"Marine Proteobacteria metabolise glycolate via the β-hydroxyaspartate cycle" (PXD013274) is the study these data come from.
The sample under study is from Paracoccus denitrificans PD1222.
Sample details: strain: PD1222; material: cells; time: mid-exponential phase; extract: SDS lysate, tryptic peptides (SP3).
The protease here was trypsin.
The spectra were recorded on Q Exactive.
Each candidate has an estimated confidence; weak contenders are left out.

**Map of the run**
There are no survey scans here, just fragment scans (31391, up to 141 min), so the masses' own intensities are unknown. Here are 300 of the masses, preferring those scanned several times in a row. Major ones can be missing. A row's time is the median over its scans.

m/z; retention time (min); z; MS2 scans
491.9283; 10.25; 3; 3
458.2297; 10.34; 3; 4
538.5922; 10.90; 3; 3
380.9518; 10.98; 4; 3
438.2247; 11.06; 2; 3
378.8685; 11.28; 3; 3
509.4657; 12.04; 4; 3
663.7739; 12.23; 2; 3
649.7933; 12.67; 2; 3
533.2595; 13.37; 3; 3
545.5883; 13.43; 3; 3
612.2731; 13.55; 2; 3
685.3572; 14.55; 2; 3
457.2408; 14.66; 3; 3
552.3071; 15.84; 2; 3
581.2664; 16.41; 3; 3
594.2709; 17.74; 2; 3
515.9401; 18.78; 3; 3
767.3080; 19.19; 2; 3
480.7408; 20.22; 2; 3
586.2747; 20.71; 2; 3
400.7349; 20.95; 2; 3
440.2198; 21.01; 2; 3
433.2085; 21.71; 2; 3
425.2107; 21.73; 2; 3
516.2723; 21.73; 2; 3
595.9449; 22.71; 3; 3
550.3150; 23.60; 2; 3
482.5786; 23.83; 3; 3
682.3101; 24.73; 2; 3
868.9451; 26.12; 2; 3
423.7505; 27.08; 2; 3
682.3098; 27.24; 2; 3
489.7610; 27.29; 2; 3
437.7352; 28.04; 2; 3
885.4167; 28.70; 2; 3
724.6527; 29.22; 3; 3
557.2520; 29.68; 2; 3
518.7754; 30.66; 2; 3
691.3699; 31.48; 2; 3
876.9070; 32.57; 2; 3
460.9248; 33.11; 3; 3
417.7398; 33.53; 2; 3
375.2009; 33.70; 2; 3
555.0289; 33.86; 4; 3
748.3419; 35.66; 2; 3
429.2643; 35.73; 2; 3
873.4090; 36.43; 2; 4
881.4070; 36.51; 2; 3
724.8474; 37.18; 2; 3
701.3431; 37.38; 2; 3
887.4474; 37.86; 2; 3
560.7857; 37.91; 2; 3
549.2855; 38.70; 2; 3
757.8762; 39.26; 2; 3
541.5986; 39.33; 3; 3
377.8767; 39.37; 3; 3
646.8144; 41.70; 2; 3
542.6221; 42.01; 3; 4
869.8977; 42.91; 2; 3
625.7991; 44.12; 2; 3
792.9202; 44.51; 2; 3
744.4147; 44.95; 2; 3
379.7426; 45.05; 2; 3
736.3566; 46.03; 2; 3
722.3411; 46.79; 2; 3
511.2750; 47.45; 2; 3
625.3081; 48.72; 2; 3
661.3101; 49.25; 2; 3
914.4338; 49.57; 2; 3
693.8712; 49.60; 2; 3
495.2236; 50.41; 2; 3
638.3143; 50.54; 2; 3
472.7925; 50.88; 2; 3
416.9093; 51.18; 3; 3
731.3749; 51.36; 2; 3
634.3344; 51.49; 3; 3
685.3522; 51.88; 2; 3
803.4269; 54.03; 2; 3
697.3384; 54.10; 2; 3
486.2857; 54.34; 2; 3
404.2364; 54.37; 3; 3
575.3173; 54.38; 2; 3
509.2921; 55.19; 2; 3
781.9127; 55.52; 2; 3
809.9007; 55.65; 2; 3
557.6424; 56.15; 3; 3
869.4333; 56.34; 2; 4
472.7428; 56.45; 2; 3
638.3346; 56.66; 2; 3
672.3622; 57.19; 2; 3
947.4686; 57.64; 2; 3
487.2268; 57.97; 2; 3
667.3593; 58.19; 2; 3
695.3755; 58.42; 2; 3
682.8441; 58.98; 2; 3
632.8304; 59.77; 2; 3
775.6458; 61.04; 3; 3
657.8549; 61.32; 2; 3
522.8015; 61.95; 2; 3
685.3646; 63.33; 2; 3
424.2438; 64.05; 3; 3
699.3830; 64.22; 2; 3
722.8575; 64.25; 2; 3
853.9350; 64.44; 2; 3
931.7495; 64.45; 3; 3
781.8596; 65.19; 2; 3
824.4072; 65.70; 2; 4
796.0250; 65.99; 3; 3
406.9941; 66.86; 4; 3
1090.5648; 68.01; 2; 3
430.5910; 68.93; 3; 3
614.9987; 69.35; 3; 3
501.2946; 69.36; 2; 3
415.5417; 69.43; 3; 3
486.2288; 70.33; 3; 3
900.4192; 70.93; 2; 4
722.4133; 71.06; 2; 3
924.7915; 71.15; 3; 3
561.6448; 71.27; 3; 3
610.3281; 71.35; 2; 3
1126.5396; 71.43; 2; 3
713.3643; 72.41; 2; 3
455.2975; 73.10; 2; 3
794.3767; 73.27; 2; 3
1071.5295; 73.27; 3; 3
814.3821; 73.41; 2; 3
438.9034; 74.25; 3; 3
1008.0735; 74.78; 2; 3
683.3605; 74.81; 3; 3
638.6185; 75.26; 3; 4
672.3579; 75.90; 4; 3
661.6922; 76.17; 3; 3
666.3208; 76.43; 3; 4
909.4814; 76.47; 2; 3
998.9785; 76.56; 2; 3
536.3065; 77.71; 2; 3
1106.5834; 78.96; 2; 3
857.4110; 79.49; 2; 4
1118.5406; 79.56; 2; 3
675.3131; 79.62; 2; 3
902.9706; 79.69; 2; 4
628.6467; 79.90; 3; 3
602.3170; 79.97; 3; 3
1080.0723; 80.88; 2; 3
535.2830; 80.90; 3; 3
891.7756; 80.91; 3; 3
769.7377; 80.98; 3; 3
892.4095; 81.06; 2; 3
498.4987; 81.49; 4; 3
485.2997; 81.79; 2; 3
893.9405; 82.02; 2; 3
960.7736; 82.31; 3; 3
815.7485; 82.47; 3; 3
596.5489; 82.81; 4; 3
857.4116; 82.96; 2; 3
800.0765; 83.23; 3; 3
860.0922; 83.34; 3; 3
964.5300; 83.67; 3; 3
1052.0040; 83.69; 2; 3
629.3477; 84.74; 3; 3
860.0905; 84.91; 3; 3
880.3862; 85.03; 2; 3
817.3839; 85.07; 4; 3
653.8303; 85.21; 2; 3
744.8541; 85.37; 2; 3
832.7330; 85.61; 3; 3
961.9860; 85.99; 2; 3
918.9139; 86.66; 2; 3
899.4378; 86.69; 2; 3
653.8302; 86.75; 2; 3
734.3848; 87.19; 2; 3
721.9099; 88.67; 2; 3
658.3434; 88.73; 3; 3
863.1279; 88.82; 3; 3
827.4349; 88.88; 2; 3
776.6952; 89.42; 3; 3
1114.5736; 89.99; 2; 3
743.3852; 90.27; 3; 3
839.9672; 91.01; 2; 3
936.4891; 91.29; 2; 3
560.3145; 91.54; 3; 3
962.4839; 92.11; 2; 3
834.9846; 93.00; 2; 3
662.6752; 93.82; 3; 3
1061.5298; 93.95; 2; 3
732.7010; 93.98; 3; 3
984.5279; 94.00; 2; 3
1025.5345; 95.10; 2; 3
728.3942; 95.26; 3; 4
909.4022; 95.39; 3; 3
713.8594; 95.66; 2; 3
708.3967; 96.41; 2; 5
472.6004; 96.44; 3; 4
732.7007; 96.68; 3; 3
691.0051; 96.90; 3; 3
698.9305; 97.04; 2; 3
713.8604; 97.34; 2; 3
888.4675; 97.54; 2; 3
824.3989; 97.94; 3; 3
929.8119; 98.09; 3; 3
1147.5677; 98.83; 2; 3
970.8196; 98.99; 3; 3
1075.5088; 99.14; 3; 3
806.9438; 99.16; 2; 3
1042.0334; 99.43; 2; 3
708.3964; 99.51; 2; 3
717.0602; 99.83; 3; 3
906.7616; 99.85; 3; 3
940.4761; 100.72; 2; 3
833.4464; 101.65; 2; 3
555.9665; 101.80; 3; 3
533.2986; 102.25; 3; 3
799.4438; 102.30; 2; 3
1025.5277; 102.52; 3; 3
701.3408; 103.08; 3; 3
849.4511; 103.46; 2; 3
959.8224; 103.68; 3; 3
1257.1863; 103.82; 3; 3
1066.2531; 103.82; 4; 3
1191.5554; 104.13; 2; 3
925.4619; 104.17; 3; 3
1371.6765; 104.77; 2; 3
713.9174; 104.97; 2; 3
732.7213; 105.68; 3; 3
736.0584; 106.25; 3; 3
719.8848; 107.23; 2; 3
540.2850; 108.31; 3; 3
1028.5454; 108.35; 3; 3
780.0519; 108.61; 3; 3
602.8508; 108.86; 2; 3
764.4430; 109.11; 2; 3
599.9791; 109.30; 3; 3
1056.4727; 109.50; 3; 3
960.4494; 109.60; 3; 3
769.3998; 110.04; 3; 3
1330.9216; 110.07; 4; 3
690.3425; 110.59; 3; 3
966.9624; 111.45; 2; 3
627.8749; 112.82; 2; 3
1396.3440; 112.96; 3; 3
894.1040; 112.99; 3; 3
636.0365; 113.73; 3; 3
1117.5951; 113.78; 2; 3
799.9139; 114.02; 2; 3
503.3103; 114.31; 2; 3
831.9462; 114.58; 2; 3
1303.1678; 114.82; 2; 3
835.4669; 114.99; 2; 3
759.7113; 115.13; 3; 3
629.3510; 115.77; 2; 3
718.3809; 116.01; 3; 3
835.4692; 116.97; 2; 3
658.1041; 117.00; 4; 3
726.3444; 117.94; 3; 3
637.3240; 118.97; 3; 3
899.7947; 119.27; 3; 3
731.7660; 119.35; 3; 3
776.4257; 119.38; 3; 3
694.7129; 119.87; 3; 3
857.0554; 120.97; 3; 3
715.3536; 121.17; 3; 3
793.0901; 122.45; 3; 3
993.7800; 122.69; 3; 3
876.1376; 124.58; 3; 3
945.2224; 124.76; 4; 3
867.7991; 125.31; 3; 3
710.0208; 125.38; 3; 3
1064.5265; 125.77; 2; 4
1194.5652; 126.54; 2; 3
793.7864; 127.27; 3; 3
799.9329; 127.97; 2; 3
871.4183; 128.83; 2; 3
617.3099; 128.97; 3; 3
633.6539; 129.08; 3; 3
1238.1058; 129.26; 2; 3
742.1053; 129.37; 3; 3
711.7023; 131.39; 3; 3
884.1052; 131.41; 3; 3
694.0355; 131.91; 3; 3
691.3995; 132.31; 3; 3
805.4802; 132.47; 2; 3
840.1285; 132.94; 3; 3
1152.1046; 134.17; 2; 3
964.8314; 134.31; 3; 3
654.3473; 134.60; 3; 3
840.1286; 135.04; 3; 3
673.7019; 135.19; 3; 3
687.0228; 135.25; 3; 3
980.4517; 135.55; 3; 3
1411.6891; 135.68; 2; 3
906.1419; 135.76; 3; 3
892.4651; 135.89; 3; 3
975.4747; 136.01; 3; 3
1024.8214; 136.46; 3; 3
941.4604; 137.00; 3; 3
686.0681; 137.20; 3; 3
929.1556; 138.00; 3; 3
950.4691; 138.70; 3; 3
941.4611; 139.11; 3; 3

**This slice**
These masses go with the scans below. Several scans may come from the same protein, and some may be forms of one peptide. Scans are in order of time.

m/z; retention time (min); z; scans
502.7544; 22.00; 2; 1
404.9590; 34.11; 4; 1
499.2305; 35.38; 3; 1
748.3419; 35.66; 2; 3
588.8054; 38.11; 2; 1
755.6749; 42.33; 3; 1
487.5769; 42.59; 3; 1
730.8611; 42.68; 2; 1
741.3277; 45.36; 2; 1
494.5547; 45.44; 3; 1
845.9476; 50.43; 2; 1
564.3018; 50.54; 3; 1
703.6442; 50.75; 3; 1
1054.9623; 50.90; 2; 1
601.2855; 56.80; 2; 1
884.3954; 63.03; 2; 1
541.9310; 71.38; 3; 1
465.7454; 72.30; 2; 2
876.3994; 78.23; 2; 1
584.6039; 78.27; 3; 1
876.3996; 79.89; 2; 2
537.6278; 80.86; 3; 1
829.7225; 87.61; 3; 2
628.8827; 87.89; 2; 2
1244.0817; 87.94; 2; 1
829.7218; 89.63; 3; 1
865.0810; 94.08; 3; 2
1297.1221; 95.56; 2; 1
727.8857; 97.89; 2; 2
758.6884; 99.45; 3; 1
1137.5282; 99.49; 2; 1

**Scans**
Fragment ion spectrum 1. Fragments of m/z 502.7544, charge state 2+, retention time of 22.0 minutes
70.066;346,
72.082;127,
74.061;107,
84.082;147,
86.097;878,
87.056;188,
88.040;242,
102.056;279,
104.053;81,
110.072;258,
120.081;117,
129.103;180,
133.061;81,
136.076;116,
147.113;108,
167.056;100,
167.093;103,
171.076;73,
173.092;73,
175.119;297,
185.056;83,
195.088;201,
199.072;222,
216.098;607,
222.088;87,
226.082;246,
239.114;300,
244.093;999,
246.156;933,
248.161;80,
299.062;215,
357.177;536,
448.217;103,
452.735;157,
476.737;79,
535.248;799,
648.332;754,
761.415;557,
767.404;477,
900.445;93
Peak labels:
- y1 +R, 175.119
- y2 +A, 246.156
- y4 +SD, 448.217
- y5 +S, 535.248
- y6 +I, 648.332
- y7 +L, 761.415
- b2 +NE, 244.093
- b3 +L, 357.177
- b2-H2O, 226.082
- a1, 87.056
- a2, 216.098
- immonium L/I, 86.097
- immonium D, 88.040
- immonium E, 102.056
Putative peptide: NELISSDAR (firm)

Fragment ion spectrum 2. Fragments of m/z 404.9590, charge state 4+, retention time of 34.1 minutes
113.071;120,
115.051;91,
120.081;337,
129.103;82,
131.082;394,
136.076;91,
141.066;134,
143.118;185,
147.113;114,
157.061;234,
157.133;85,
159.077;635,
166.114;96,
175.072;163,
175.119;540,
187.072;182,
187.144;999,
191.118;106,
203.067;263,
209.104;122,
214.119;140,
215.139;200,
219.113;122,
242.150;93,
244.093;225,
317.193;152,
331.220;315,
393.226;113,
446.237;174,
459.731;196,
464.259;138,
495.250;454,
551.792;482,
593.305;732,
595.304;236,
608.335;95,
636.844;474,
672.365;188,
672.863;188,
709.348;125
Peak labels:
- y1 +R, 175.119
- y2 +R, 331.220
- y2++, 166.114
- y7++, 459.731
- y8++ +A, 495.250
- y9++ +I, 551.792
- y10++ +L, 608.335
- y11++ +G, 636.844
- y12++ +A, 672.365
- b2 +AS, 159.077
- b2-H2O, 141.066
- a2, 131.082
- internal SD-CO, 175.072
- internal DA, 187.072
- internal SD, 203.067
- internal AH, 209.104
- internal AGL, 242.150
- internal DAG, 244.093
- immonium Y, 136.076
- y12++ iso1, 672.863
Putative peptide: ASDAGLIAHYTADRR (firm)

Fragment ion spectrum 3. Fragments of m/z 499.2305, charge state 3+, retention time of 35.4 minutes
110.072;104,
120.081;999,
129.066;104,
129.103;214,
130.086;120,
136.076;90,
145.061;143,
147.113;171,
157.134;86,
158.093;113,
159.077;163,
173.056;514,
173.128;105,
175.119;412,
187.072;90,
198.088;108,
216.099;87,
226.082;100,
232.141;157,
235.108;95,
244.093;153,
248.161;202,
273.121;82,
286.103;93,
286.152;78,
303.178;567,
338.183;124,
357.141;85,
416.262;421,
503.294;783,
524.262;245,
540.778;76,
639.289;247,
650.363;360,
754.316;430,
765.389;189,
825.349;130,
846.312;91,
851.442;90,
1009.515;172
Peak labels:
- y1 +R, 175.119
- y2 +G, 232.141
- y3 +A, 303.178
- y4 +L, 416.262
- y5 +S, 503.294
- y6 +F, 650.363
- y7 +D, 765.389
- b2 +TG, 159.077
- b3 +N, 273.121
- y1-NH3, 158.093
- y3-NH3, 286.152
- internal AG, 129.066
- internal EN-CO, 216.099
- internal EN-H2O, 226.082
- internal FS, 235.108
- internal EN, 244.093
- immonium F, 120.081
Putative peptide: TGNSENQDFSLAGR (firm)

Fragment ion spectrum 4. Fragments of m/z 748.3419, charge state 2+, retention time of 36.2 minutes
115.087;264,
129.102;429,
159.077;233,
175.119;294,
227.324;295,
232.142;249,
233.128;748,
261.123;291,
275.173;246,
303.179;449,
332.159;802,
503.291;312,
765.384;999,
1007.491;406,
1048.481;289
The same neutral mass as scan 3, in a different charge state. The peaks in common include scan 3's b2, y1, y2, y3, y5 and y7.
Peak labels:
- y1 +R, 175.119
- y2 +G, 232.142
- y3 +A, 303.179
- y5 +SL, 503.291
- y7 +DF, 765.384
- y9 +NQ, 1007.491
- b2 +TG, 159.077
Putative peptide: TGNSENQDFSLAGR (firm)

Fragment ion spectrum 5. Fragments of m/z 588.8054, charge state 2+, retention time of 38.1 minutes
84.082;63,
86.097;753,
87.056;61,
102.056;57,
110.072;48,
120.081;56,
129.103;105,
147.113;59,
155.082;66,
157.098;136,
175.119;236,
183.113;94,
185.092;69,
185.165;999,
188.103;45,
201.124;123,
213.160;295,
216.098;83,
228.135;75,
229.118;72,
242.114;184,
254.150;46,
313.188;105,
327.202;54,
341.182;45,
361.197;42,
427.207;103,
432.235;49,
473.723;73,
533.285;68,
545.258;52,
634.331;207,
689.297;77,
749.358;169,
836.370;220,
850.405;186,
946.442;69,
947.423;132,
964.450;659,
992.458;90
Peak labels:
- y1 +R, 175.119
- y2 +W, 361.197
- y3 +A, 432.235
- y4 +T, 533.285
- y5 +T, 634.331
- y6 +D, 749.358
- y7 +T, 850.405
- y8 +N, 964.450
- b2 +VI, 213.160
- b3 +N, 327.202
- y8-H2O, 946.442
- y8-NH3, 947.423
- y8-H2O++, 473.723
- a2, 185.165
- internal NT-CO, 188.103
- internal NT, 216.098
- internal IN, 228.135
- immonium L/I, 86.097
- immonium N, 87.056
Putative peptide: VINTDTTAWR (firm)
Likely also present: SPGVFFDHDR (2+, m/z 588.78): b2 185.092, b3 242.114, b4 341.182, y3 427.207, y5 689.297, y6 836.370, y8 992.458

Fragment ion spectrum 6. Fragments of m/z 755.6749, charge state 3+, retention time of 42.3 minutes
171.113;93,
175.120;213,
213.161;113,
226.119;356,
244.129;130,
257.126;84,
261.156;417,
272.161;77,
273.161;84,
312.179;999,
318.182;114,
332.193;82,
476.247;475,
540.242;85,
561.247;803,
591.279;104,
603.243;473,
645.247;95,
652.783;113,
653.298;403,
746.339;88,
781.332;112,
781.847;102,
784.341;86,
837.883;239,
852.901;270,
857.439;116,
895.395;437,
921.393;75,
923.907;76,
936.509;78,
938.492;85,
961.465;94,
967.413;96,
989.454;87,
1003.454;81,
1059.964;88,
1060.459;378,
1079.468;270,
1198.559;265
Peak labels:
- y2 +NK, 261.156
- y3 +A, 332.193
- y5 +GS, 476.247
- y6 +D, 591.279
- y9 +WAI, 961.465
- y15++, 852.901
- b5, 561.247
- b10++, 603.243
- b11++ +V, 652.783
- b13++ +WA, 781.332
- b14++ +I, 837.883
- b15++ +D, 895.395
- b16++ +G, 923.907
- b17++ +S, 967.413
- b19++ +AN, 1059.964
- y2-NH3, 244.129
Putative peptide: RAMSDERDEDVWAIDGSANK (firm)

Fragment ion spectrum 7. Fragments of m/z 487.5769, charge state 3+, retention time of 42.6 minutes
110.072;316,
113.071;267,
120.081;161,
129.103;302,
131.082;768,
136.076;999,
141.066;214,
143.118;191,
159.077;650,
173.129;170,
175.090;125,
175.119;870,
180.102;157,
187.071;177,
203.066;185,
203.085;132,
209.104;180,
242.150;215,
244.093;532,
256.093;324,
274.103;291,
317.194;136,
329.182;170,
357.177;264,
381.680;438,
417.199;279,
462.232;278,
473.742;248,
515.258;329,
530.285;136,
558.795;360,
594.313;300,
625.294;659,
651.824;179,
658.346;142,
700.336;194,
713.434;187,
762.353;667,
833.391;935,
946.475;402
Against scan 2, this peptide measures about 156.10 Da lighter. The peaks in common include scan 2's b2 and y1. Moved by the same mass, divided by the ion's charge: scan 2's y7++ to 381.680 (y6++ here), y8++ to 417.199 (y7++ here), y9++ to 473.742 (y8++ here), y10++ to 530.285 (y9++ here), y11++ to 558.795 (y10++ here).
Peak labels:
- y1 +R, 175.119
- y4 +TAD, 462.232
- y5 +Y, 625.294
- y6 +H, 762.353
- y6++, 381.680
- y7 +A, 833.391
- y7++, 417.199
- y8 +I, 946.475
- y8++, 473.742
- y9++ +L, 530.285
- y10++ +G, 558.795
- y11++ +A, 594.313
- y12++ +D, 651.824
- b2 +AS, 159.077
- b3 +D, 274.103
- b2-H2O, 141.066
- b3-H2O, 256.093
- a2, 131.082
- internal DA, 187.071
- internal SD, 203.066
- internal AH, 209.104
- internal AGL, 242.150
- internal DAG, 244.093
- internal DAGL, 357.177
- immonium H, 110.072
- immonium Y, 136.076
Putative peptide: ASDAGLIAHYTADR (firm)

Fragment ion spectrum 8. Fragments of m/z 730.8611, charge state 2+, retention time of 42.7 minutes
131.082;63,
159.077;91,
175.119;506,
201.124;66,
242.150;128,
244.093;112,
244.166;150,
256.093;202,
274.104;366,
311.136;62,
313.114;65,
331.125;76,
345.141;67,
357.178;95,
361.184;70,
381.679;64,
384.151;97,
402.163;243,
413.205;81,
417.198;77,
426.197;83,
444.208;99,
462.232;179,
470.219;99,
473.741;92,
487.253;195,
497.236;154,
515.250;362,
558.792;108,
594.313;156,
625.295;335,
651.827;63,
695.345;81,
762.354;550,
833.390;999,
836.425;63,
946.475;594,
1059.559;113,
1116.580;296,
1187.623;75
The same neutral mass as scan 7, in a different charge state and at about the same time. Shared peaks include that scan's y6, y7, y7++, y8, y8++, y10++, y11++ and y12++.
Peak labels:
- y1 +R, 175.119
- y3 +AD, 361.184
- y4 +T, 462.232
- y5 +Y, 625.295
- y6 +H, 762.354
- y7 +A, 833.390
- y7++, 417.198
- y8 +I, 946.475
- y8++, 473.741
- y9 +L, 1059.559
- y10 +G, 1116.580
- y10++, 558.792
- y11 +A, 1187.623
- y11++, 594.313
- y12++ +D, 651.827
- y13++ +S, 695.345
- b2 +AS, 159.077
- b3 +D, 274.104
- b4 +A, 345.141
- b5 +G, 402.163
- b6 +L, 515.250
- b9 +IAH, 836.425
- b3-H2O, 256.093
- b5-H2O, 384.151
- b6-H2O, 497.236
- a2, 131.082
- a6, 487.253
- internal AGL, 242.150
- internal DAG, 244.093
- internal SDAG, 331.125
- internal DAGL, 357.178
Putative peptide: ASDAGLIAHYTADR (firm)

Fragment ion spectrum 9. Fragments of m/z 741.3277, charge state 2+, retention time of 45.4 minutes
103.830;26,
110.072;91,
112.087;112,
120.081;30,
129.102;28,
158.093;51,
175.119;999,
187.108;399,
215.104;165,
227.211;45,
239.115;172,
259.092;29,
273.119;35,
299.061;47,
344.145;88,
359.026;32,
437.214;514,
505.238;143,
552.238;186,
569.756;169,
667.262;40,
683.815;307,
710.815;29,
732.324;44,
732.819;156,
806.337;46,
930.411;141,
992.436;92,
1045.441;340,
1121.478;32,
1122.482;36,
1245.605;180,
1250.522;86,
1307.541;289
Peak labels:
- y1 +R, 175.119
- y3 +FD, 437.214
- y4 +D, 552.238
- y5 +D, 667.262
- y8++ +SVR, 505.238
- y9++ +E, 569.756
- y11++ +VE, 683.815
- b2 +DV, 215.104
- b3 +E, 344.145
- b8, 930.411
- b9 +D, 1045.441
- b11 +FD, 1307.541
- y1-NH3, 158.093
- y2-NH3, 273.119
- y6-NH3, 806.337
- y8-NH3, 992.436
- y9-NH3, 1121.478
- y10-NH3, 1250.522
- a2, 187.108
- precursor-H2O++, 732.324
- precursor-NH3++, 732.819
- internal EE, 259.092
- immonium R-NH3, 112.087
- immonium F, 120.081
- y9-NH3 iso1, 1122.482
Putative peptide: DVEESVRDDFDR (firm)

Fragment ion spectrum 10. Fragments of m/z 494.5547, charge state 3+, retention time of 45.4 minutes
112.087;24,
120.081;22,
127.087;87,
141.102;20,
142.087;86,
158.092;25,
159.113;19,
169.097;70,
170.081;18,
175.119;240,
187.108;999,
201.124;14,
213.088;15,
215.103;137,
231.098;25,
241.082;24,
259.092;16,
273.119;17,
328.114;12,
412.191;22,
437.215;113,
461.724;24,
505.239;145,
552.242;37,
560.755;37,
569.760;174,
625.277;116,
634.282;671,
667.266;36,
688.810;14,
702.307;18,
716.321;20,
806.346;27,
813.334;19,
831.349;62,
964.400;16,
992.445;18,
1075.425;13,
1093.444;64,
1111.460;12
Same neutral mass as scan 9, at another charge and at about the same time. The peaks in common include scan 9's b2, y1, y3, y4, y5, y8++ and y9++.
Peak labels:
- y1 +R, 175.119
- y3 +FD, 437.215
- y4 +D, 552.242
- y5 +D, 667.266
- y6++ +R, 412.191
- y7++ +V, 461.724
- y8++ +S, 505.239
- y9++ +E, 569.760
- y10++ +E, 634.282
- b2 +DV, 215.103
- y1-NH3, 158.092
- y2-NH3, 273.119
- y6-NH3, 806.346
- y8-NH3, 992.445
- y9-H2O++, 560.755
- y10-H2O++, 625.277
- a2, 187.108
- internal EE-CO, 231.098
- internal EE-H2O, 241.082
- internal EE, 259.092
- immonium R-NH3, 112.087
- immonium F, 120.081
Putative peptide: DVEESVRDDFDR (firm)

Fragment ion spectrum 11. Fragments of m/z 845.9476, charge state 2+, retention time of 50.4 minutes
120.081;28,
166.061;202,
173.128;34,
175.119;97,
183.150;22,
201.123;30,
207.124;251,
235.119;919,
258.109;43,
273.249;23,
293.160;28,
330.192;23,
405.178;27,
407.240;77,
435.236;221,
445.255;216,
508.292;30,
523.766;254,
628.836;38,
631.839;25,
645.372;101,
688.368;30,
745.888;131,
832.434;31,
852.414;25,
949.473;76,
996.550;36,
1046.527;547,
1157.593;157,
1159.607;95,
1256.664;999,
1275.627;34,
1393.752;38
Peak labels:
- y1 +R, 175.119
- y4 +AYV, 508.292
- y8, 852.414
- y9 +P, 949.473
- y10 +P, 1046.527
- y10++, 523.766
- y11 +L, 1159.607
- y12 +P, 1256.664
- y12++, 628.836
- y14++ +PH, 745.888
- b2 +SI, 201.123
- b4 +PH, 435.236
- b6 +PL, 645.372
- y13-H2O++, 688.368
- a2, 173.128
- a4, 407.240
- internal PH-CO, 207.124
- internal PH, 235.119
- internal IPHP, 445.255
Putative peptide: SIPHPLPPGASEAYVR (firm)
Likely also present: AADFQPIDYPRPDGK (2+, m/z 845.41): b3 258.109, b4 405.178, y7 832.434, y10 1157.593

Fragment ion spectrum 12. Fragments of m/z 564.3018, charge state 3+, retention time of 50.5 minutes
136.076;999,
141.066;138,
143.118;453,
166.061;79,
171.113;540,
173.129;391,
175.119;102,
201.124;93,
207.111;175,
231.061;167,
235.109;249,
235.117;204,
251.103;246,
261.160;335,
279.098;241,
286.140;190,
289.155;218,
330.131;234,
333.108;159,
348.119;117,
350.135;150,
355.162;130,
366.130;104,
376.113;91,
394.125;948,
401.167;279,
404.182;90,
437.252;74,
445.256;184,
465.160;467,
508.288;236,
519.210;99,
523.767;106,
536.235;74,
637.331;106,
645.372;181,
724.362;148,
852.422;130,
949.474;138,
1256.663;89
The same neutral mass as scan 11, at another charge and at about the same time. Recurring here: scan 11's b2, b6, y1, y4, y8, y9, y10++ and y12.
Peak labels:
- y1 +R, 175.119
- y3 +YV, 437.252
- y4 +A, 508.288
- y5 +E, 637.331
- y6 +S, 724.362
- y8 +GA, 852.422
- y9 +P, 949.474
- y10++ +P, 523.767
- y12 +PL, 1256.663
- b2 +SI, 201.124
- b6, 645.372
- a2, 173.129
- internal IPHP, 445.256
- immonium Y, 136.076
Putative peptide: SIPHPLPPGASEAYVR (firm)

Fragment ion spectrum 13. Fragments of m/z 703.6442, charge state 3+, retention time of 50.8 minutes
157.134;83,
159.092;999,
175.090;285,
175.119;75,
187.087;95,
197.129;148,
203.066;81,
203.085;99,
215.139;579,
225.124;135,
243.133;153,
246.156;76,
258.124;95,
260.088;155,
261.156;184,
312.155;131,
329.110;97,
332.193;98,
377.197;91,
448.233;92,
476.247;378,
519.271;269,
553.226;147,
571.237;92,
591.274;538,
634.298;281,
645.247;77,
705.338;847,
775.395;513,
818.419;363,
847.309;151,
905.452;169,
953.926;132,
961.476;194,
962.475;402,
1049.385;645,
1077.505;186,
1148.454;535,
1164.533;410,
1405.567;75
Against scan 6, this peptide measures about 156.09 Da lighter. Shared peaks include that scan's y2, y3, y5, y6 and y9.
Peak labels:
- y2 +NK, 261.156
- y3 +A, 332.193
- y5 +GS, 476.247
- y6 +D, 591.274
- y8 +AI, 775.395
- y9 +W, 961.476
- y17++, 953.926
- b2 +AM, 203.085
- b9, 1049.385
- b10 +V, 1148.454
- b12 +WA, 1405.567
- a2, 175.090
- internal SD, 203.066
- internal WA, 258.124
- internal DGS, 260.088
- immonium W, 159.092
Putative peptide: AMSDERDEDVWAIDGSANK (firm)

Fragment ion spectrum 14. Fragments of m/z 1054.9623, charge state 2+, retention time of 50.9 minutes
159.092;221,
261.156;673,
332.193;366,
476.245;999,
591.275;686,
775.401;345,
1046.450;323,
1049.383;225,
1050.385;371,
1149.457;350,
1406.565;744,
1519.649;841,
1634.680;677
Same neutral mass as scan 13, at another charge and at about the same time. Shared peaks include scan 13's b9, y2, y3, y5, y6 and y8.
Peak labels:
- y2 +NK, 261.156
- y3 +A, 332.193
- y5 +GS, 476.245
- y6 +D, 591.275
- y8 +AI, 775.401
- b9, 1049.383
- precursor-NH3++, 1046.450
- immonium W, 159.092
Putative peptide: AMSDERDEDVWAIDGSANK (good)

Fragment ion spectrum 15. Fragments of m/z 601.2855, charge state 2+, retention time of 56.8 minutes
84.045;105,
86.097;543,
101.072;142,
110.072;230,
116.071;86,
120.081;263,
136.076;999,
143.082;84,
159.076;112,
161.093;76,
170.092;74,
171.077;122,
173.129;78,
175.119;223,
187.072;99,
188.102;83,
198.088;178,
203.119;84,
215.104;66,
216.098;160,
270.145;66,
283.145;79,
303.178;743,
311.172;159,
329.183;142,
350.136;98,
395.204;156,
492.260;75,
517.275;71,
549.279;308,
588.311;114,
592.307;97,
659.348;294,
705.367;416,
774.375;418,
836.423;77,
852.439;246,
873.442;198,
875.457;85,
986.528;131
Peak labels:
- y1 +R, 175.119
- y3 +GY, 395.204
- y4 +P, 492.260
- y5 +G, 549.279
- y7 +GV, 705.367
- y8 +F, 852.439
- b2 +DA, 187.072
- b3 +Y, 350.136
- a2, 159.076
- internal GVGP, 311.172
- immonium F, 120.081
- immonium Y, 136.076
Putative peptide: DAYFGVGPGYR (firm)

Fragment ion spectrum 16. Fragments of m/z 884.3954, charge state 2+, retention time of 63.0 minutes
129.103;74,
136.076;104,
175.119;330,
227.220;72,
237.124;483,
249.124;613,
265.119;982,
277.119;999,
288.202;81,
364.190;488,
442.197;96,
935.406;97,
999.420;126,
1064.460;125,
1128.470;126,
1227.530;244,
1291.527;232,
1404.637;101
Peak labels:
- y1 +R, 175.119
- y8, 999.420
- y9 +E, 1128.470
- y10 +Y, 1291.527
- b2 +TY, 265.119
- b3 +V, 364.190
- y9-CH4SO, 1064.460
- y10-CH4SO, 1227.530
- a2, 237.124
- immonium Y, 136.076
Putative peptide: TYVIYEGM(+15.99)YDINDR (good)

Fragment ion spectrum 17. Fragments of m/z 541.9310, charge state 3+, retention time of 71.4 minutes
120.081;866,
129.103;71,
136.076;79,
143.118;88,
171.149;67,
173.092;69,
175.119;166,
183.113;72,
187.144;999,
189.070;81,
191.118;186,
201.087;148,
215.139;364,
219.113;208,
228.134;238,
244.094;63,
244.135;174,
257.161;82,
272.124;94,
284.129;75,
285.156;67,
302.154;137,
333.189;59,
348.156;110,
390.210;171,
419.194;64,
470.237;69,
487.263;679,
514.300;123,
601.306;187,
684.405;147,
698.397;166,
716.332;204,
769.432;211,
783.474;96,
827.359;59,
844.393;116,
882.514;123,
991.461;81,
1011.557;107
Peak labels:
- y1 +R, 175.119
- y3 +SA, 333.189
- y4 +G, 390.210
- y5 +P, 487.263
- y5++, 244.135
- y6 +N, 601.306
- y7 +D, 716.332
- y8 +Q, 844.393
- y9 +F, 991.461
- b2 +TL, 215.139
- y5-NH3, 470.237
- y8-NH3, 827.359
- a2, 187.144
- internal AE-CO, 173.092
- internal FA-CO, 191.118
- internal AE, 201.087
- internal FA, 219.113
- internal QD, 244.094
- internal AEA, 272.124
- internal FAE, 348.156
- internal FAEA, 419.194
- immonium F, 120.081
Putative peptide: TLFAEAFQDNPGSAR (firm)
Likely also present: MGIVGLPNVGK (2+, m/z 542.81): b2 189.070, b3 302.154, y5 514.300, y7 684.405, y8 783.474

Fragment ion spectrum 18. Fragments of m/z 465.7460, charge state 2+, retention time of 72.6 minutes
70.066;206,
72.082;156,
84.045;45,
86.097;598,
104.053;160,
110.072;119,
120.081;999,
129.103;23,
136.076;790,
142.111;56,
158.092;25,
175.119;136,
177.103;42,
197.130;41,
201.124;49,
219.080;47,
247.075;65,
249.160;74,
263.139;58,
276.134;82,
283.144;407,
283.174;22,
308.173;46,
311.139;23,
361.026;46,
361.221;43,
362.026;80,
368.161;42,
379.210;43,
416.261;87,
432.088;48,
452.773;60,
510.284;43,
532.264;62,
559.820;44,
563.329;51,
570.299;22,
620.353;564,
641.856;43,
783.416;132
Peak labels:
- y1 +R, 175.119
- y4 +ALG, 416.261
- y5 +F, 563.329
- y6 +G, 620.353
- y7 +Y, 783.416
- b2 +FY, 311.139
- b3 +G, 368.161
- y1-NH3, 158.092
- a2, 283.144
- internal GFA, 276.134
- immonium L/I, 86.097
- immonium F, 120.081
- immonium Y, 136.076
Putative peptide: FYGFALGR (firm)

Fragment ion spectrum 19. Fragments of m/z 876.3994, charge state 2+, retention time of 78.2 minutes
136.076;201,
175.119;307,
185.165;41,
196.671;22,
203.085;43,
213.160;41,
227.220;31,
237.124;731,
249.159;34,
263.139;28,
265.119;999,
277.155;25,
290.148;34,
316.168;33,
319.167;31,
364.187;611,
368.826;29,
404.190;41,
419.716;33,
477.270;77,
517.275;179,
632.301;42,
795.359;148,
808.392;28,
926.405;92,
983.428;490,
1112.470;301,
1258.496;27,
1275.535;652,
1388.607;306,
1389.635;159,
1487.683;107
Compared with scan 16, this peptide measures about 15.99 Da lighter. The peaks in common include that scan's b2, b3 and y1. Moved by the same mass: that scan's y8 to 983.428, y9 to 1112.470, y10 to 1275.535.
Peak labels:
- y1 +R, 175.119
- y2 +D, 290.148
- y3 +N, 404.190
- y4 +I, 517.275
- y5 +D, 632.301
- y6 +Y, 795.359
- y7 +M, 926.405
- y8 +G, 983.428
- y9 +E, 1112.470
- y10 +Y, 1275.535
- y11 +I, 1388.607
- y12 +V, 1487.683
- b2 +TY, 265.119
- b3 +V, 364.187
- b4 +I, 477.270
- y10-NH3, 1258.496
- b7-H2O, 808.392
- a2, 237.124
- internal VI-CO, 185.165
- internal VI, 213.160
- internal IY-CO, 249.159
- internal YV, 263.139
- internal IY, 277.155
- immonium Y, 136.076
Putative peptide: TYVIYEGMYDINDR (firm)

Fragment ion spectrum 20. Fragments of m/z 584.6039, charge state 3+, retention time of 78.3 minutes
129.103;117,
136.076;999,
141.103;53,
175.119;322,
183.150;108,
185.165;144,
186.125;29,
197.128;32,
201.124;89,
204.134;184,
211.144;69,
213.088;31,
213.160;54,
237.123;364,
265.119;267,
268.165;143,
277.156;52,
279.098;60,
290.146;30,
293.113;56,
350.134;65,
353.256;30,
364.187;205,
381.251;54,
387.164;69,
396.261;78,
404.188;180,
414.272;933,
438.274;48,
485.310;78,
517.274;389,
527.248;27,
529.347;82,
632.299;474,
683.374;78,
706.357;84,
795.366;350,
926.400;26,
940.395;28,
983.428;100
Same neutral mass as scan 19, in a different charge state and at about the same time. Recurring here: that scan's y1, y2, y3, y4, y5, y6, y7 and y8.
Peak labels:
- y1 +R, 175.119
- y2 +D, 290.146
- y3 +N, 404.188
- y4 +I, 517.274
- y5 +D, 632.299
- y6 +Y, 795.366
- y7 +M, 926.400
- y8 +G, 983.428
- b2 +TY, 265.119
- b3 +V, 364.187
- y3-NH3, 387.164
- a2, 237.123
- internal VI-CO, 185.165
- internal VI, 213.160
- internal IY, 277.156
- internal YD, 279.098
- internal YE, 293.113
- internal YEG, 350.134
- immonium Y, 136.076
Putative peptide: TYVIYEGMYDINDR (firm)

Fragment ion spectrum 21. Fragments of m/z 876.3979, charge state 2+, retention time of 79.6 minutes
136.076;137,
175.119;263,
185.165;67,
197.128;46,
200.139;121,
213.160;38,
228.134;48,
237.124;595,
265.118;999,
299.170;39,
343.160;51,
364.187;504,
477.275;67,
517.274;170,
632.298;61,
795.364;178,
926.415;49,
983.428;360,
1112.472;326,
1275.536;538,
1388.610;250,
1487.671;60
Same precursor as scan 19. The peaks in common include that scan's y5, y6, y7, y8, y9, y10, y11 and y12.
Peak labels:
- y1 +R, 175.119
- y4 +IND, 517.274
- y5 +D, 632.298
- y6 +Y, 795.364
- y7 +M, 926.415
- y8 +G, 983.428
- y9 +E, 1112.472
- y10 +Y, 1275.536
- y11 +I, 1388.610
- y12 +V, 1487.671
- b2 +TY, 265.118
- b3 +V, 364.187
- b4 +I, 477.275
- a2, 237.124
- internal VI-CO, 185.165
- internal IN-CO, 200.139
- internal VI, 213.160
- internal IN, 228.134
- internal DIN, 343.160
- immonium Y, 136.076
Putative peptide: TYVIYEGMYDINDR (firm)

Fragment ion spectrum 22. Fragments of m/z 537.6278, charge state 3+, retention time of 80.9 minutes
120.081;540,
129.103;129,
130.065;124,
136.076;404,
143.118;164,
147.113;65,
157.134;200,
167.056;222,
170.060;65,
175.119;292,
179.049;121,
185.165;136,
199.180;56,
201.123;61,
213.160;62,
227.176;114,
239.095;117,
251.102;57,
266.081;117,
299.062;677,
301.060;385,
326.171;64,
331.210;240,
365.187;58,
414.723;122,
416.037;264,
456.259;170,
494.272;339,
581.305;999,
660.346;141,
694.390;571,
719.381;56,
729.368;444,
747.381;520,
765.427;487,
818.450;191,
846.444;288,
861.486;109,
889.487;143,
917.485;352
Peak labels:
- y1 +R, 175.119
- y3 +VG, 331.210
- y4 +Y, 494.272
- y5 +S, 581.305
- y6 +L, 694.390
- y7 +A, 765.427
- b4, 456.259
- b6 +FG, 660.346
- b7 +S, 747.381
- b8 +V, 846.444
- b9 +A, 917.485
- y14-NH3++, 719.381
- b7-H2O, 729.368
- b7-H2O++, 365.187
- b8-H2O++, 414.723
- a8, 818.450
- a9, 889.487
- internal LS, 201.123
- internal SY, 251.102
- immonium F, 120.081
- immonium Y, 136.076
Putative peptide: REGLFGSVALSYVGR (firm)

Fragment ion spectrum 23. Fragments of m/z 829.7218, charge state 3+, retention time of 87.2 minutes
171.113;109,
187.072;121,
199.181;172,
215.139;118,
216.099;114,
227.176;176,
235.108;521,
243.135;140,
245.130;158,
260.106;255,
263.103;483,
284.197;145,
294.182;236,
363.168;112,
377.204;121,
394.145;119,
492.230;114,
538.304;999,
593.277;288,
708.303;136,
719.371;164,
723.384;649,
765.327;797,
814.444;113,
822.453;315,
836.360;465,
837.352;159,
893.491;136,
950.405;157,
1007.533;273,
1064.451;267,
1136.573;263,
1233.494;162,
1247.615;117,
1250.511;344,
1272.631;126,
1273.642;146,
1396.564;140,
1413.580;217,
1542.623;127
Peak labels:
- y3 +TEK, 377.204
- y4 +D, 492.230
- y5 +T, 593.277
- y6 +D, 708.303
- y7 +G, 765.327
- y8 +A, 836.360
- y9 +N, 950.405
- y10 +N, 1064.451
- y12 +GE, 1250.511
- y13 +Y, 1413.580
- y14 +E, 1542.623
- b2 +FS, 235.108
- b3 +Q, 363.168
- b7, 719.371
- y12-NH3, 1233.494
- y13-NH3, 1396.564
- b8-H2O, 814.444
- internal GI, 171.113
- internal GE, 187.072
- internal IL-CO, 199.181
- internal LE-CO, 215.139
- internal SQ, 216.099
- internal IL, 227.176
- internal LE, 243.135
- internal GIL, 284.197
Putative peptide: FSQSVGILLEYGENNAGDTDTEK (firm)
Likely also present: DFMQENAVGQPFFK (2+, m/z 829.39): b2 263.103, y2 294.182, b3 394.145, y4 538.304, y6 723.384, y7 822.453, y8 893.491, y9 1007.533, y10 1136.573

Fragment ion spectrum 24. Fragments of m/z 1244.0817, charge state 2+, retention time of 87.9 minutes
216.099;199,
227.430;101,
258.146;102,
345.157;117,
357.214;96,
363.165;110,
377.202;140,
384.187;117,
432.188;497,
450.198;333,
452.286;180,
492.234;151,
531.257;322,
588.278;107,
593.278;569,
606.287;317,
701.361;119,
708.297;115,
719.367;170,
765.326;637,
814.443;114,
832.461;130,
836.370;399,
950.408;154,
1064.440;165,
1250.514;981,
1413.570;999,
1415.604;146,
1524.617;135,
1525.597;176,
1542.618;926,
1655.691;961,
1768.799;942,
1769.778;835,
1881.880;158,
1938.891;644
The same neutral mass as scan 23, in a different charge state. The peaks in common include scan 23's y6, y7, y8, y9, y10, y12, y13 and y14.
Peak labels:
- y3 +TEK, 377.202
- y4 +D, 492.234
- y5 +T, 593.278
- y6 +D, 708.297
- y7 +G, 765.326
- y8 +A, 836.370
- y9 +N, 950.408
- y10 +N, 1064.440
- y12 +GE, 1250.514
- y13 +Y, 1413.570
- y14 +E, 1542.618
- y15 +L, 1655.691
- y16 +L, 1768.799
- y17 +I, 1881.880
- y18 +G, 1938.891
- b3 +FSQ, 363.165
- b4 +S, 450.198
- b6 +VG, 606.287
- b7 +I, 719.367
- b8 +L, 832.461
- y2-H2O, 258.146
- y14-H2O, 1524.617
- y14-NH3, 1525.597
- b3-H2O, 345.157
- b4-H2O, 432.188
- b5-H2O, 531.257
- b6-H2O, 588.278
- b7-H2O, 701.361
- b8-H2O, 814.443
- internal SQ, 216.099
- internal SVGI, 357.214
Putative peptide: FSQSVGILLEYGENNAGDTDTEK (firm)

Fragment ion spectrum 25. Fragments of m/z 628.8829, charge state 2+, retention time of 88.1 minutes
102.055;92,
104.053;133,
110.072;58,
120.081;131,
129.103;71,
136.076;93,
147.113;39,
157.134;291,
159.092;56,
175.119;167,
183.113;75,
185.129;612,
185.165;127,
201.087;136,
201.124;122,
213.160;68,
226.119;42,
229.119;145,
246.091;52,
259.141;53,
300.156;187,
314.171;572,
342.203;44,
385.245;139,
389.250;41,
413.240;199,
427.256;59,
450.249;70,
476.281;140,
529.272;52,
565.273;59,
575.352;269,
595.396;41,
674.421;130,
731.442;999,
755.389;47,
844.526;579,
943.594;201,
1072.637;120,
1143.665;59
Peak labels:
- y1 +R, 175.119
- y3 +LT, 389.250
- y4 +S, 476.281
- y5 +V, 575.352
- y6 +V, 674.421
- y7 +G, 731.442
- y8 +L, 844.526
- y9 +V, 943.594
- y10 +E, 1072.637
- y11 +A, 1143.665
- b2 +LA, 185.129
- b3 +E, 314.171
- b4 +V, 413.240
- y2-NH3, 259.141
- a2, 157.134
- a4, 385.245
- internal SL-H2O, 183.113
- internal VL-CO, 185.165
- internal AE, 201.087
- internal SL, 201.124
- internal VL, 213.160
- internal EV, 229.119
- internal AEV, 300.156
- internal EVL, 342.203
- immonium E, 102.055
Putative peptide: LAEVLGVVSLTR (firm)

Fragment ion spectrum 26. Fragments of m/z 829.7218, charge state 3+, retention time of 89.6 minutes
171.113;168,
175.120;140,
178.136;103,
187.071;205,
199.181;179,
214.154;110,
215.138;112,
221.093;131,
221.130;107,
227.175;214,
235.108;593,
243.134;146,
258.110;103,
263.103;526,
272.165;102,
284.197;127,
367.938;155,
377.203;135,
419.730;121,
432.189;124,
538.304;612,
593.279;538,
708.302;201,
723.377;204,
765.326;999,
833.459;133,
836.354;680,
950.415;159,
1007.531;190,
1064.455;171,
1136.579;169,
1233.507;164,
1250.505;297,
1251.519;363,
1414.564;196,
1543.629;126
Same precursor as scan 23, but 2 min later. Recurring here: that scan's y3, y5, y6, y7, y8, y9, y10 and y12.
Peak labels:
- y3 +TEK, 377.203
- y5 +TD, 593.279
- y6 +D, 708.302
- y7 +G, 765.326
- y8 +A, 836.354
- y9 +N, 950.415
- y10 +N, 1064.455
- y12 +GE, 1250.505
- b2 +FS, 235.108
- y12-NH3, 1233.507
- b4-H2O, 432.189
- internal GI, 171.113
- internal GE, 187.071
- internal IL-CO, 199.181
- internal LE-CO, 215.138
- internal YG, 221.093
- internal IL, 227.175
- internal LE, 243.134
- internal GIL, 284.197
- y12 iso1, 1251.519
Putative peptide: FSQSVGILLEYGENNAGDTDTEK (good)

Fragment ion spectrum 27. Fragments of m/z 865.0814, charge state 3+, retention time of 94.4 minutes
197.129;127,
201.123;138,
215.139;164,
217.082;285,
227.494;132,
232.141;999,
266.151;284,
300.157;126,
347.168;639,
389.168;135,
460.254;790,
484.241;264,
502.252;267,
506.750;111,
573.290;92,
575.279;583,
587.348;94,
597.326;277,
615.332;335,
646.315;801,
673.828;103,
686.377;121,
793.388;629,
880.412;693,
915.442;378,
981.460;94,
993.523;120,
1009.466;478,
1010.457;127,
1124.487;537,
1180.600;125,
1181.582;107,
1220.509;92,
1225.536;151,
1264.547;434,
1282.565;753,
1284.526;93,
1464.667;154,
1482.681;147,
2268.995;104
Peak labels:
- y2 +GR, 232.141
- y3 +D, 347.168
- y4 +L, 460.254
- y5 +D, 575.279
- y6 +A, 646.315
- y7 +F, 793.388
- y8 +S, 880.412
- y9 +E, 1009.466
- y10 +D, 1124.487
- y11 +T, 1225.536
- y12 +G, 1282.565
- y14 +SL, 1482.681
- b2 +LT, 215.139
- b5 +TDA, 502.252
- b6 +L, 615.332
- b7 +A, 686.377
- b9 +ND, 915.442
- y12-H2O, 1264.547
- y14-H2O, 1464.667
- b2-H2O, 197.129
- b5-H2O, 484.241
- b6-H2O, 597.326
- b12-H2O, 1180.600
- b12-NH3, 1181.582
- internal SL, 201.123
- internal TD, 217.082
- internal DAL, 300.157
- internal TTDA, 389.168
Putative peptide: LTTDALANDPVSLGTDESFADLDGR (firm)

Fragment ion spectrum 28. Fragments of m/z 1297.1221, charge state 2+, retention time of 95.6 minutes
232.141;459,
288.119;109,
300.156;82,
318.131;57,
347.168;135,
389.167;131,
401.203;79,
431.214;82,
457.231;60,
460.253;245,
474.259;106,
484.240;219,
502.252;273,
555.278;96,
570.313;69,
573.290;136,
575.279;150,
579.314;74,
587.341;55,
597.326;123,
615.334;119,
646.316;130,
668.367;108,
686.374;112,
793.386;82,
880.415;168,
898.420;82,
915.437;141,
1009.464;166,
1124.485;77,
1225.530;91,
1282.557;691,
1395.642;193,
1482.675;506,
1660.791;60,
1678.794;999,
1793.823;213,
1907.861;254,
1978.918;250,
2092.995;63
The same neutral mass as scan 27, in a different charge state. Recurring here: that scan's y6, y7, y8, y9, y10, y11, y12 and y14.
Peak labels:
- y2 +GR, 232.141
- y3 +D, 347.168
- y4 +L, 460.253
- y5 +D, 575.279
- y6 +A, 646.316
- y7 +F, 793.386
- y8 +S, 880.415
- y9 +E, 1009.464
- y10 +D, 1124.485
- y11 +T, 1225.530
- y12 +G, 1282.557
- y13 +L, 1395.642
- y14 +S, 1482.675
- y16 +PV, 1678.794
- y17 +D, 1793.823
- y18 +N, 1907.861
- y19 +A, 1978.918
- b4, 431.214
- b5 +A, 502.252
- b6 +L, 615.334
- b7 +A, 686.374
- b9 +ND, 915.437
- y16-H2O, 1660.791
- b5-H2O, 484.240
- b6-H2O, 597.326
- b7-H2O, 668.367
- b9-NH3, 898.420
- a5, 474.259
- a6, 587.341
- internal TDA, 288.119
- internal DAL, 300.156
- internal TTD, 318.131
- internal TTDA, 389.167
- internal TDAL, 401.203
Putative peptide: LTTDALANDPVSLGTDESFADLDGR (firm)

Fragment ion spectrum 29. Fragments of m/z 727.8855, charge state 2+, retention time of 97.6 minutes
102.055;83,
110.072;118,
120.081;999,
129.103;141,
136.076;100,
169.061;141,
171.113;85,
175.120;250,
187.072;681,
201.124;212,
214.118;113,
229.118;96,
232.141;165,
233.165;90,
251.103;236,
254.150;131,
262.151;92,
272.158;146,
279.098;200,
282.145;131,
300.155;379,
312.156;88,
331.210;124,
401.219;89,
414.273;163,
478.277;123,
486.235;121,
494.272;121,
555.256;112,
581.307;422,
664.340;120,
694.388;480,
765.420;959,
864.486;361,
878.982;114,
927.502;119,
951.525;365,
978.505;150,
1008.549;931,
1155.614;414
Against scan 22, this peptide measures about 156.11 Da lighter. Recurring here: scan 22's y1, y3, y4, y5, y6 and y7. Moved by the same mass: scan 22's b4 to 300.155 (b3 here).
Peak labels:
- y1 +R, 175.120
- y2 +G, 232.141
- y3 +V, 331.210
- y4 +Y, 494.272
- y5 +S, 581.307
- y6 +L, 694.388
- y7 +A, 765.420
- y8 +V, 864.486
- y9 +S, 951.525
- y10 +G, 1008.549
- y11 +F, 1155.614
- b2 +EG, 187.072
- b3 +L, 300.155
- b2-H2O, 169.061
- b3-H2O, 282.145
- b5-H2O, 486.235
- a1, 102.055
- a3, 272.158
- internal GL, 171.113
- internal LS, 201.124
- internal SY, 251.103
- immonium F, 120.081
- immonium Y, 136.076
Putative peptide: EGLFGSVALSYVGR (firm)

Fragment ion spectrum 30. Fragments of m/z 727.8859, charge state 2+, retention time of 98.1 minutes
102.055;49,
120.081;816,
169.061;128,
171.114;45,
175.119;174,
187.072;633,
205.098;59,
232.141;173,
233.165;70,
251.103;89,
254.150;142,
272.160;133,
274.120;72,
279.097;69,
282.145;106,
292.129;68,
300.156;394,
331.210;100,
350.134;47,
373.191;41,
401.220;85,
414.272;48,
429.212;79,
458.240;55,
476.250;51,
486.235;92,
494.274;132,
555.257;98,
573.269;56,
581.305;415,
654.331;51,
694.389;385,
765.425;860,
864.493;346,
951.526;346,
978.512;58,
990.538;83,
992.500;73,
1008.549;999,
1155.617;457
The same precursor as scan 29. Recurring here: that scan's y4, y5, y6, y7, y8, y9, y10 and y11.
Peak labels:
- y1 +R, 175.119
- y2 +G, 232.141
- y3 +V, 331.210
- y4 +Y, 494.274
- y5 +S, 581.305
- y6 +L, 694.389
- y7 +A, 765.425
- y8 +V, 864.493
- y9 +S, 951.526
- y10 +G, 1008.549
- y11 +F, 1155.617
- b2 +EG, 187.072
- b3 +L, 300.156
- y10-H2O, 990.538
- b2-H2O, 169.061
- b3-H2O, 282.145
- b4-H2O, 429.212
- b5-H2O, 486.235
- b6-H2O, 573.269
- a1, 102.055
- a3, 272.160
- internal GL, 171.114
- internal FG, 205.098
- internal SY, 251.103
- internal FGS-H2O, 274.120
- internal FGS, 292.129
- immonium F, 120.081
Putative peptide: EGLFGSVALSYVGR (firm)

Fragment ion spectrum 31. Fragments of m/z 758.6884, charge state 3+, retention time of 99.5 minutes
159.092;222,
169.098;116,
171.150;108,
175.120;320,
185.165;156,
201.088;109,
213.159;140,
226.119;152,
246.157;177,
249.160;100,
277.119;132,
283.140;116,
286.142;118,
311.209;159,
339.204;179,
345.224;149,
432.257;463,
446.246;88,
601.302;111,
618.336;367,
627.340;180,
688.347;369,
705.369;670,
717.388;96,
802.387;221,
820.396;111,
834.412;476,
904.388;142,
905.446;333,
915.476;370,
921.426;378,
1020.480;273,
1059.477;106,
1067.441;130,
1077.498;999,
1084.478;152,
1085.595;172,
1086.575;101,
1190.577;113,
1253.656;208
Peak labels:
- y1 +R, 175.120
- y2 +A, 246.157
- y3 +V, 345.224
- y4 +S, 432.257
- y5 +W, 618.336
- y6 +S, 705.369
- y7 +E, 834.412
- y8 +A, 905.446
- y9 +D, 1020.480
- y10 +G, 1077.498
- y11 +L, 1190.577
- b2 +VL, 213.159
- b8, 921.426
- b9 +Y, 1084.478
- y5-NH3, 601.302
- y6-NH3, 688.347
- y10-H2O, 1059.477
- b8-NH3, 904.388
- b9-NH3, 1067.441
- a2, 185.165
- internal AE, 201.088
- internal FE, 277.119
- internal LGD, 286.142
- immonium W, 159.092
Putative peptide: VLTNC(+57.02)GFEYLGDAESWSVAR (firm)

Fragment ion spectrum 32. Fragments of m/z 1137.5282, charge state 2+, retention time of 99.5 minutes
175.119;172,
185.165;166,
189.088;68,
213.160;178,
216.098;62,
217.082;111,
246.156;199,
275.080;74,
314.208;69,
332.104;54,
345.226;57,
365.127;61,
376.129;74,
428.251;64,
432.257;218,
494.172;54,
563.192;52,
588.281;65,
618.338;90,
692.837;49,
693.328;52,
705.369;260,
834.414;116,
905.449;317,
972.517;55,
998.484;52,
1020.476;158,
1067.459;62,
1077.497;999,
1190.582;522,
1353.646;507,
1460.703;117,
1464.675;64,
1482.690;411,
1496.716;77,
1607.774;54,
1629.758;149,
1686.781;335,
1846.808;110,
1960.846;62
Same neutral mass as scan 31, in a different charge state and at about the same time. Recurring here: that scan's y4, y5, y6, y7, y8, y9, y10 and y11.
Peak labels:
- y1 +R, 175.119
- y2 +A, 246.156
- y3 +V, 345.226
- y4 +S, 432.257
- y5 +W, 618.338
- y6 +S, 705.369
- y7 +E, 834.414
- y8 +A, 905.449
- y9 +D, 1020.476
- y10 +G, 1077.497
- y11 +L, 1190.582
- y12 +Y, 1353.646
- y13 +E, 1482.690
- y14 +F, 1629.758
- y15 +G, 1686.781
- y16 +C(+57.02), 1846.808
- y17 +N, 1960.846
- b2 +VL, 213.160
- b3 +T, 314.208
- b4 +N, 428.251
- b5 +C(+57.02), 588.281
- y13-H2O, 1464.675
- b9-NH3, 1067.459
- a2, 185.165
- internal ES-CO, 189.088
- internal TN, 216.098
- internal ES, 217.082
- internal NC(+57.02), 275.080
- internal NC(+57.02)G, 332.104
- internal C(+57.02)GF, 365.127
- internal TNC(+57.02), 376.129
- internal C(+57.02)GFE, 494.172
Putative peptide: VLTNC(+57.02)GFEYLGDAESWSVAR (firm)

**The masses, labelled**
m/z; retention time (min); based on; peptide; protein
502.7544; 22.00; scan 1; NELISSDAR; GCN5-related N-acetyltransferase (A1B9H3)
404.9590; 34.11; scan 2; ASDAGLIAHYTADRR; GCN5-related N-acetyltransferase (A1B9H3)
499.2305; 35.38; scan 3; TGNSENQDFSLAGR; DUF481 domain-containing protein (A1B2A7)
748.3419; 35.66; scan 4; TGNSENQDFSLAGR; DUF481 domain-containing protein (A1B2A7)
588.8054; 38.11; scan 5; VINTDTTAWR; DUF481 domain-containing protein (A1B2A7)
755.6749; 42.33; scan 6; RAMSDERDEDVWAIDGSANK; GCN5-related N-acetyltransferase (A1B9H3)
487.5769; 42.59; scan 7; ASDAGLIAHYTADR; GCN5-related N-acetyltransferase (A1B9H3)
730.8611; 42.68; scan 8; ASDAGLIAHYTADR; GCN5-related N-acetyltransferase (A1B9H3)
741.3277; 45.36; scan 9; DVEESVRDDFDR; DUF481 domain-containing protein (A1B2A7)
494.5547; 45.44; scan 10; DVEESVRDDFDR; DUF481 domain-containing protein (A1B2A7)
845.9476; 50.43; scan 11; SIPHPLPPGASEAYVR; GCN5-related N-acetyltransferase (A1B9H3)
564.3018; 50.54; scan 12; SIPHPLPPGASEAYVR; GCN5-related N-acetyltransferase (A1B9H3)
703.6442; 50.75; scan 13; AMSDERDEDVWAIDGSANK; GCN5-related N-acetyltransferase (A1B9H3)
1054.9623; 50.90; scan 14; AMSDERDEDVWAIDGSANK; GCN5-related N-acetyltransferase (A1B9H3)
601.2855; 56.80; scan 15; DAYFGVGPGYR; DUF481 domain-containing protein (A1B2A7)
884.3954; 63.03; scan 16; TYVIYEGM(+15.99)YDINDR; DUF481 domain-containing protein (A1B2A7)
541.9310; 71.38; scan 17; TLFAEAFQDNPGSAR; GCN5-related N-acetyltransferase (A1B9H3)
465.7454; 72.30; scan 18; FYGFALGR; DUF481 domain-containing protein (A1B2A7)
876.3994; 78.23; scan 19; TYVIYEGMYDINDR; DUF481 domain-containing protein (A1B2A7)
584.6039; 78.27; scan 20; TYVIYEGMYDINDR; DUF481 domain-containing protein (A1B2A7)
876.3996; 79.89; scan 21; TYVIYEGMYDINDR; DUF481 domain-containing protein (A1B2A7)
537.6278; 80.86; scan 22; REGLFGSVALSYVGR; DUF481 domain-containing protein (A1B2A7)
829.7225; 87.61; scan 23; FSQSVGILLEYGENNAGDTDTEK; DUF481 domain-containing protein (A1B2A7)
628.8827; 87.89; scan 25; LAEVLGVVSLTR; GCN5-related N-acetyltransferase (A1B9H3)
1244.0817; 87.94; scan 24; FSQSVGILLEYGENNAGDTDTEK; DUF481 domain-containing protein (A1B2A7)
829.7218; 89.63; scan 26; FSQSVGILLEYGENNAGDTDTEK; DUF481 domain-containing protein (A1B2A7)
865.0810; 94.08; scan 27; LTTDALANDPVSLGTDESFADLDGR; DUF481 domain-containing protein (A1B2A7)
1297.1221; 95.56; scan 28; LTTDALANDPVSLGTDESFADLDGR; DUF481 domain-containing protein (A1B2A7)
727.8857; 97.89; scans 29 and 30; EGLFGSVALSYVGR; DUF481 domain-containing protein (A1B2A7)
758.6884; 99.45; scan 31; VLTNC(+57.02)GFEYLGDAESWSVAR; GCN5-related N-acetyltransferase (A1B9H3)
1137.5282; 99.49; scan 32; VLTNC(+57.02)GFEYLGDAESWSVAR; GCN5-related N-acetyltransferase (A1B9H3)

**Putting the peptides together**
- Scans 1, 2, 6, 7, 8, 11, 12, 13, 14, 17, 25, 31 and 32: 9 peptides of GCN5-related N-acetyltransferase (Pden_4101, A1B9H3). These scans cover residues 2-10, 26-40, 47-94 and 133-167 of its 181 residues.
- Scans 3, 4, 5, 9, 10, 15, 16, 18, 19, 20, 21, 22, 23, 24, 26, 27, 28, 29 and 30: 10 peptides of DUF481 domain-containing protein (Pden_1551, A1B2A7). These scans cover residues 45-56, 69-97, 105-174 and 178-198 of its 306 residues.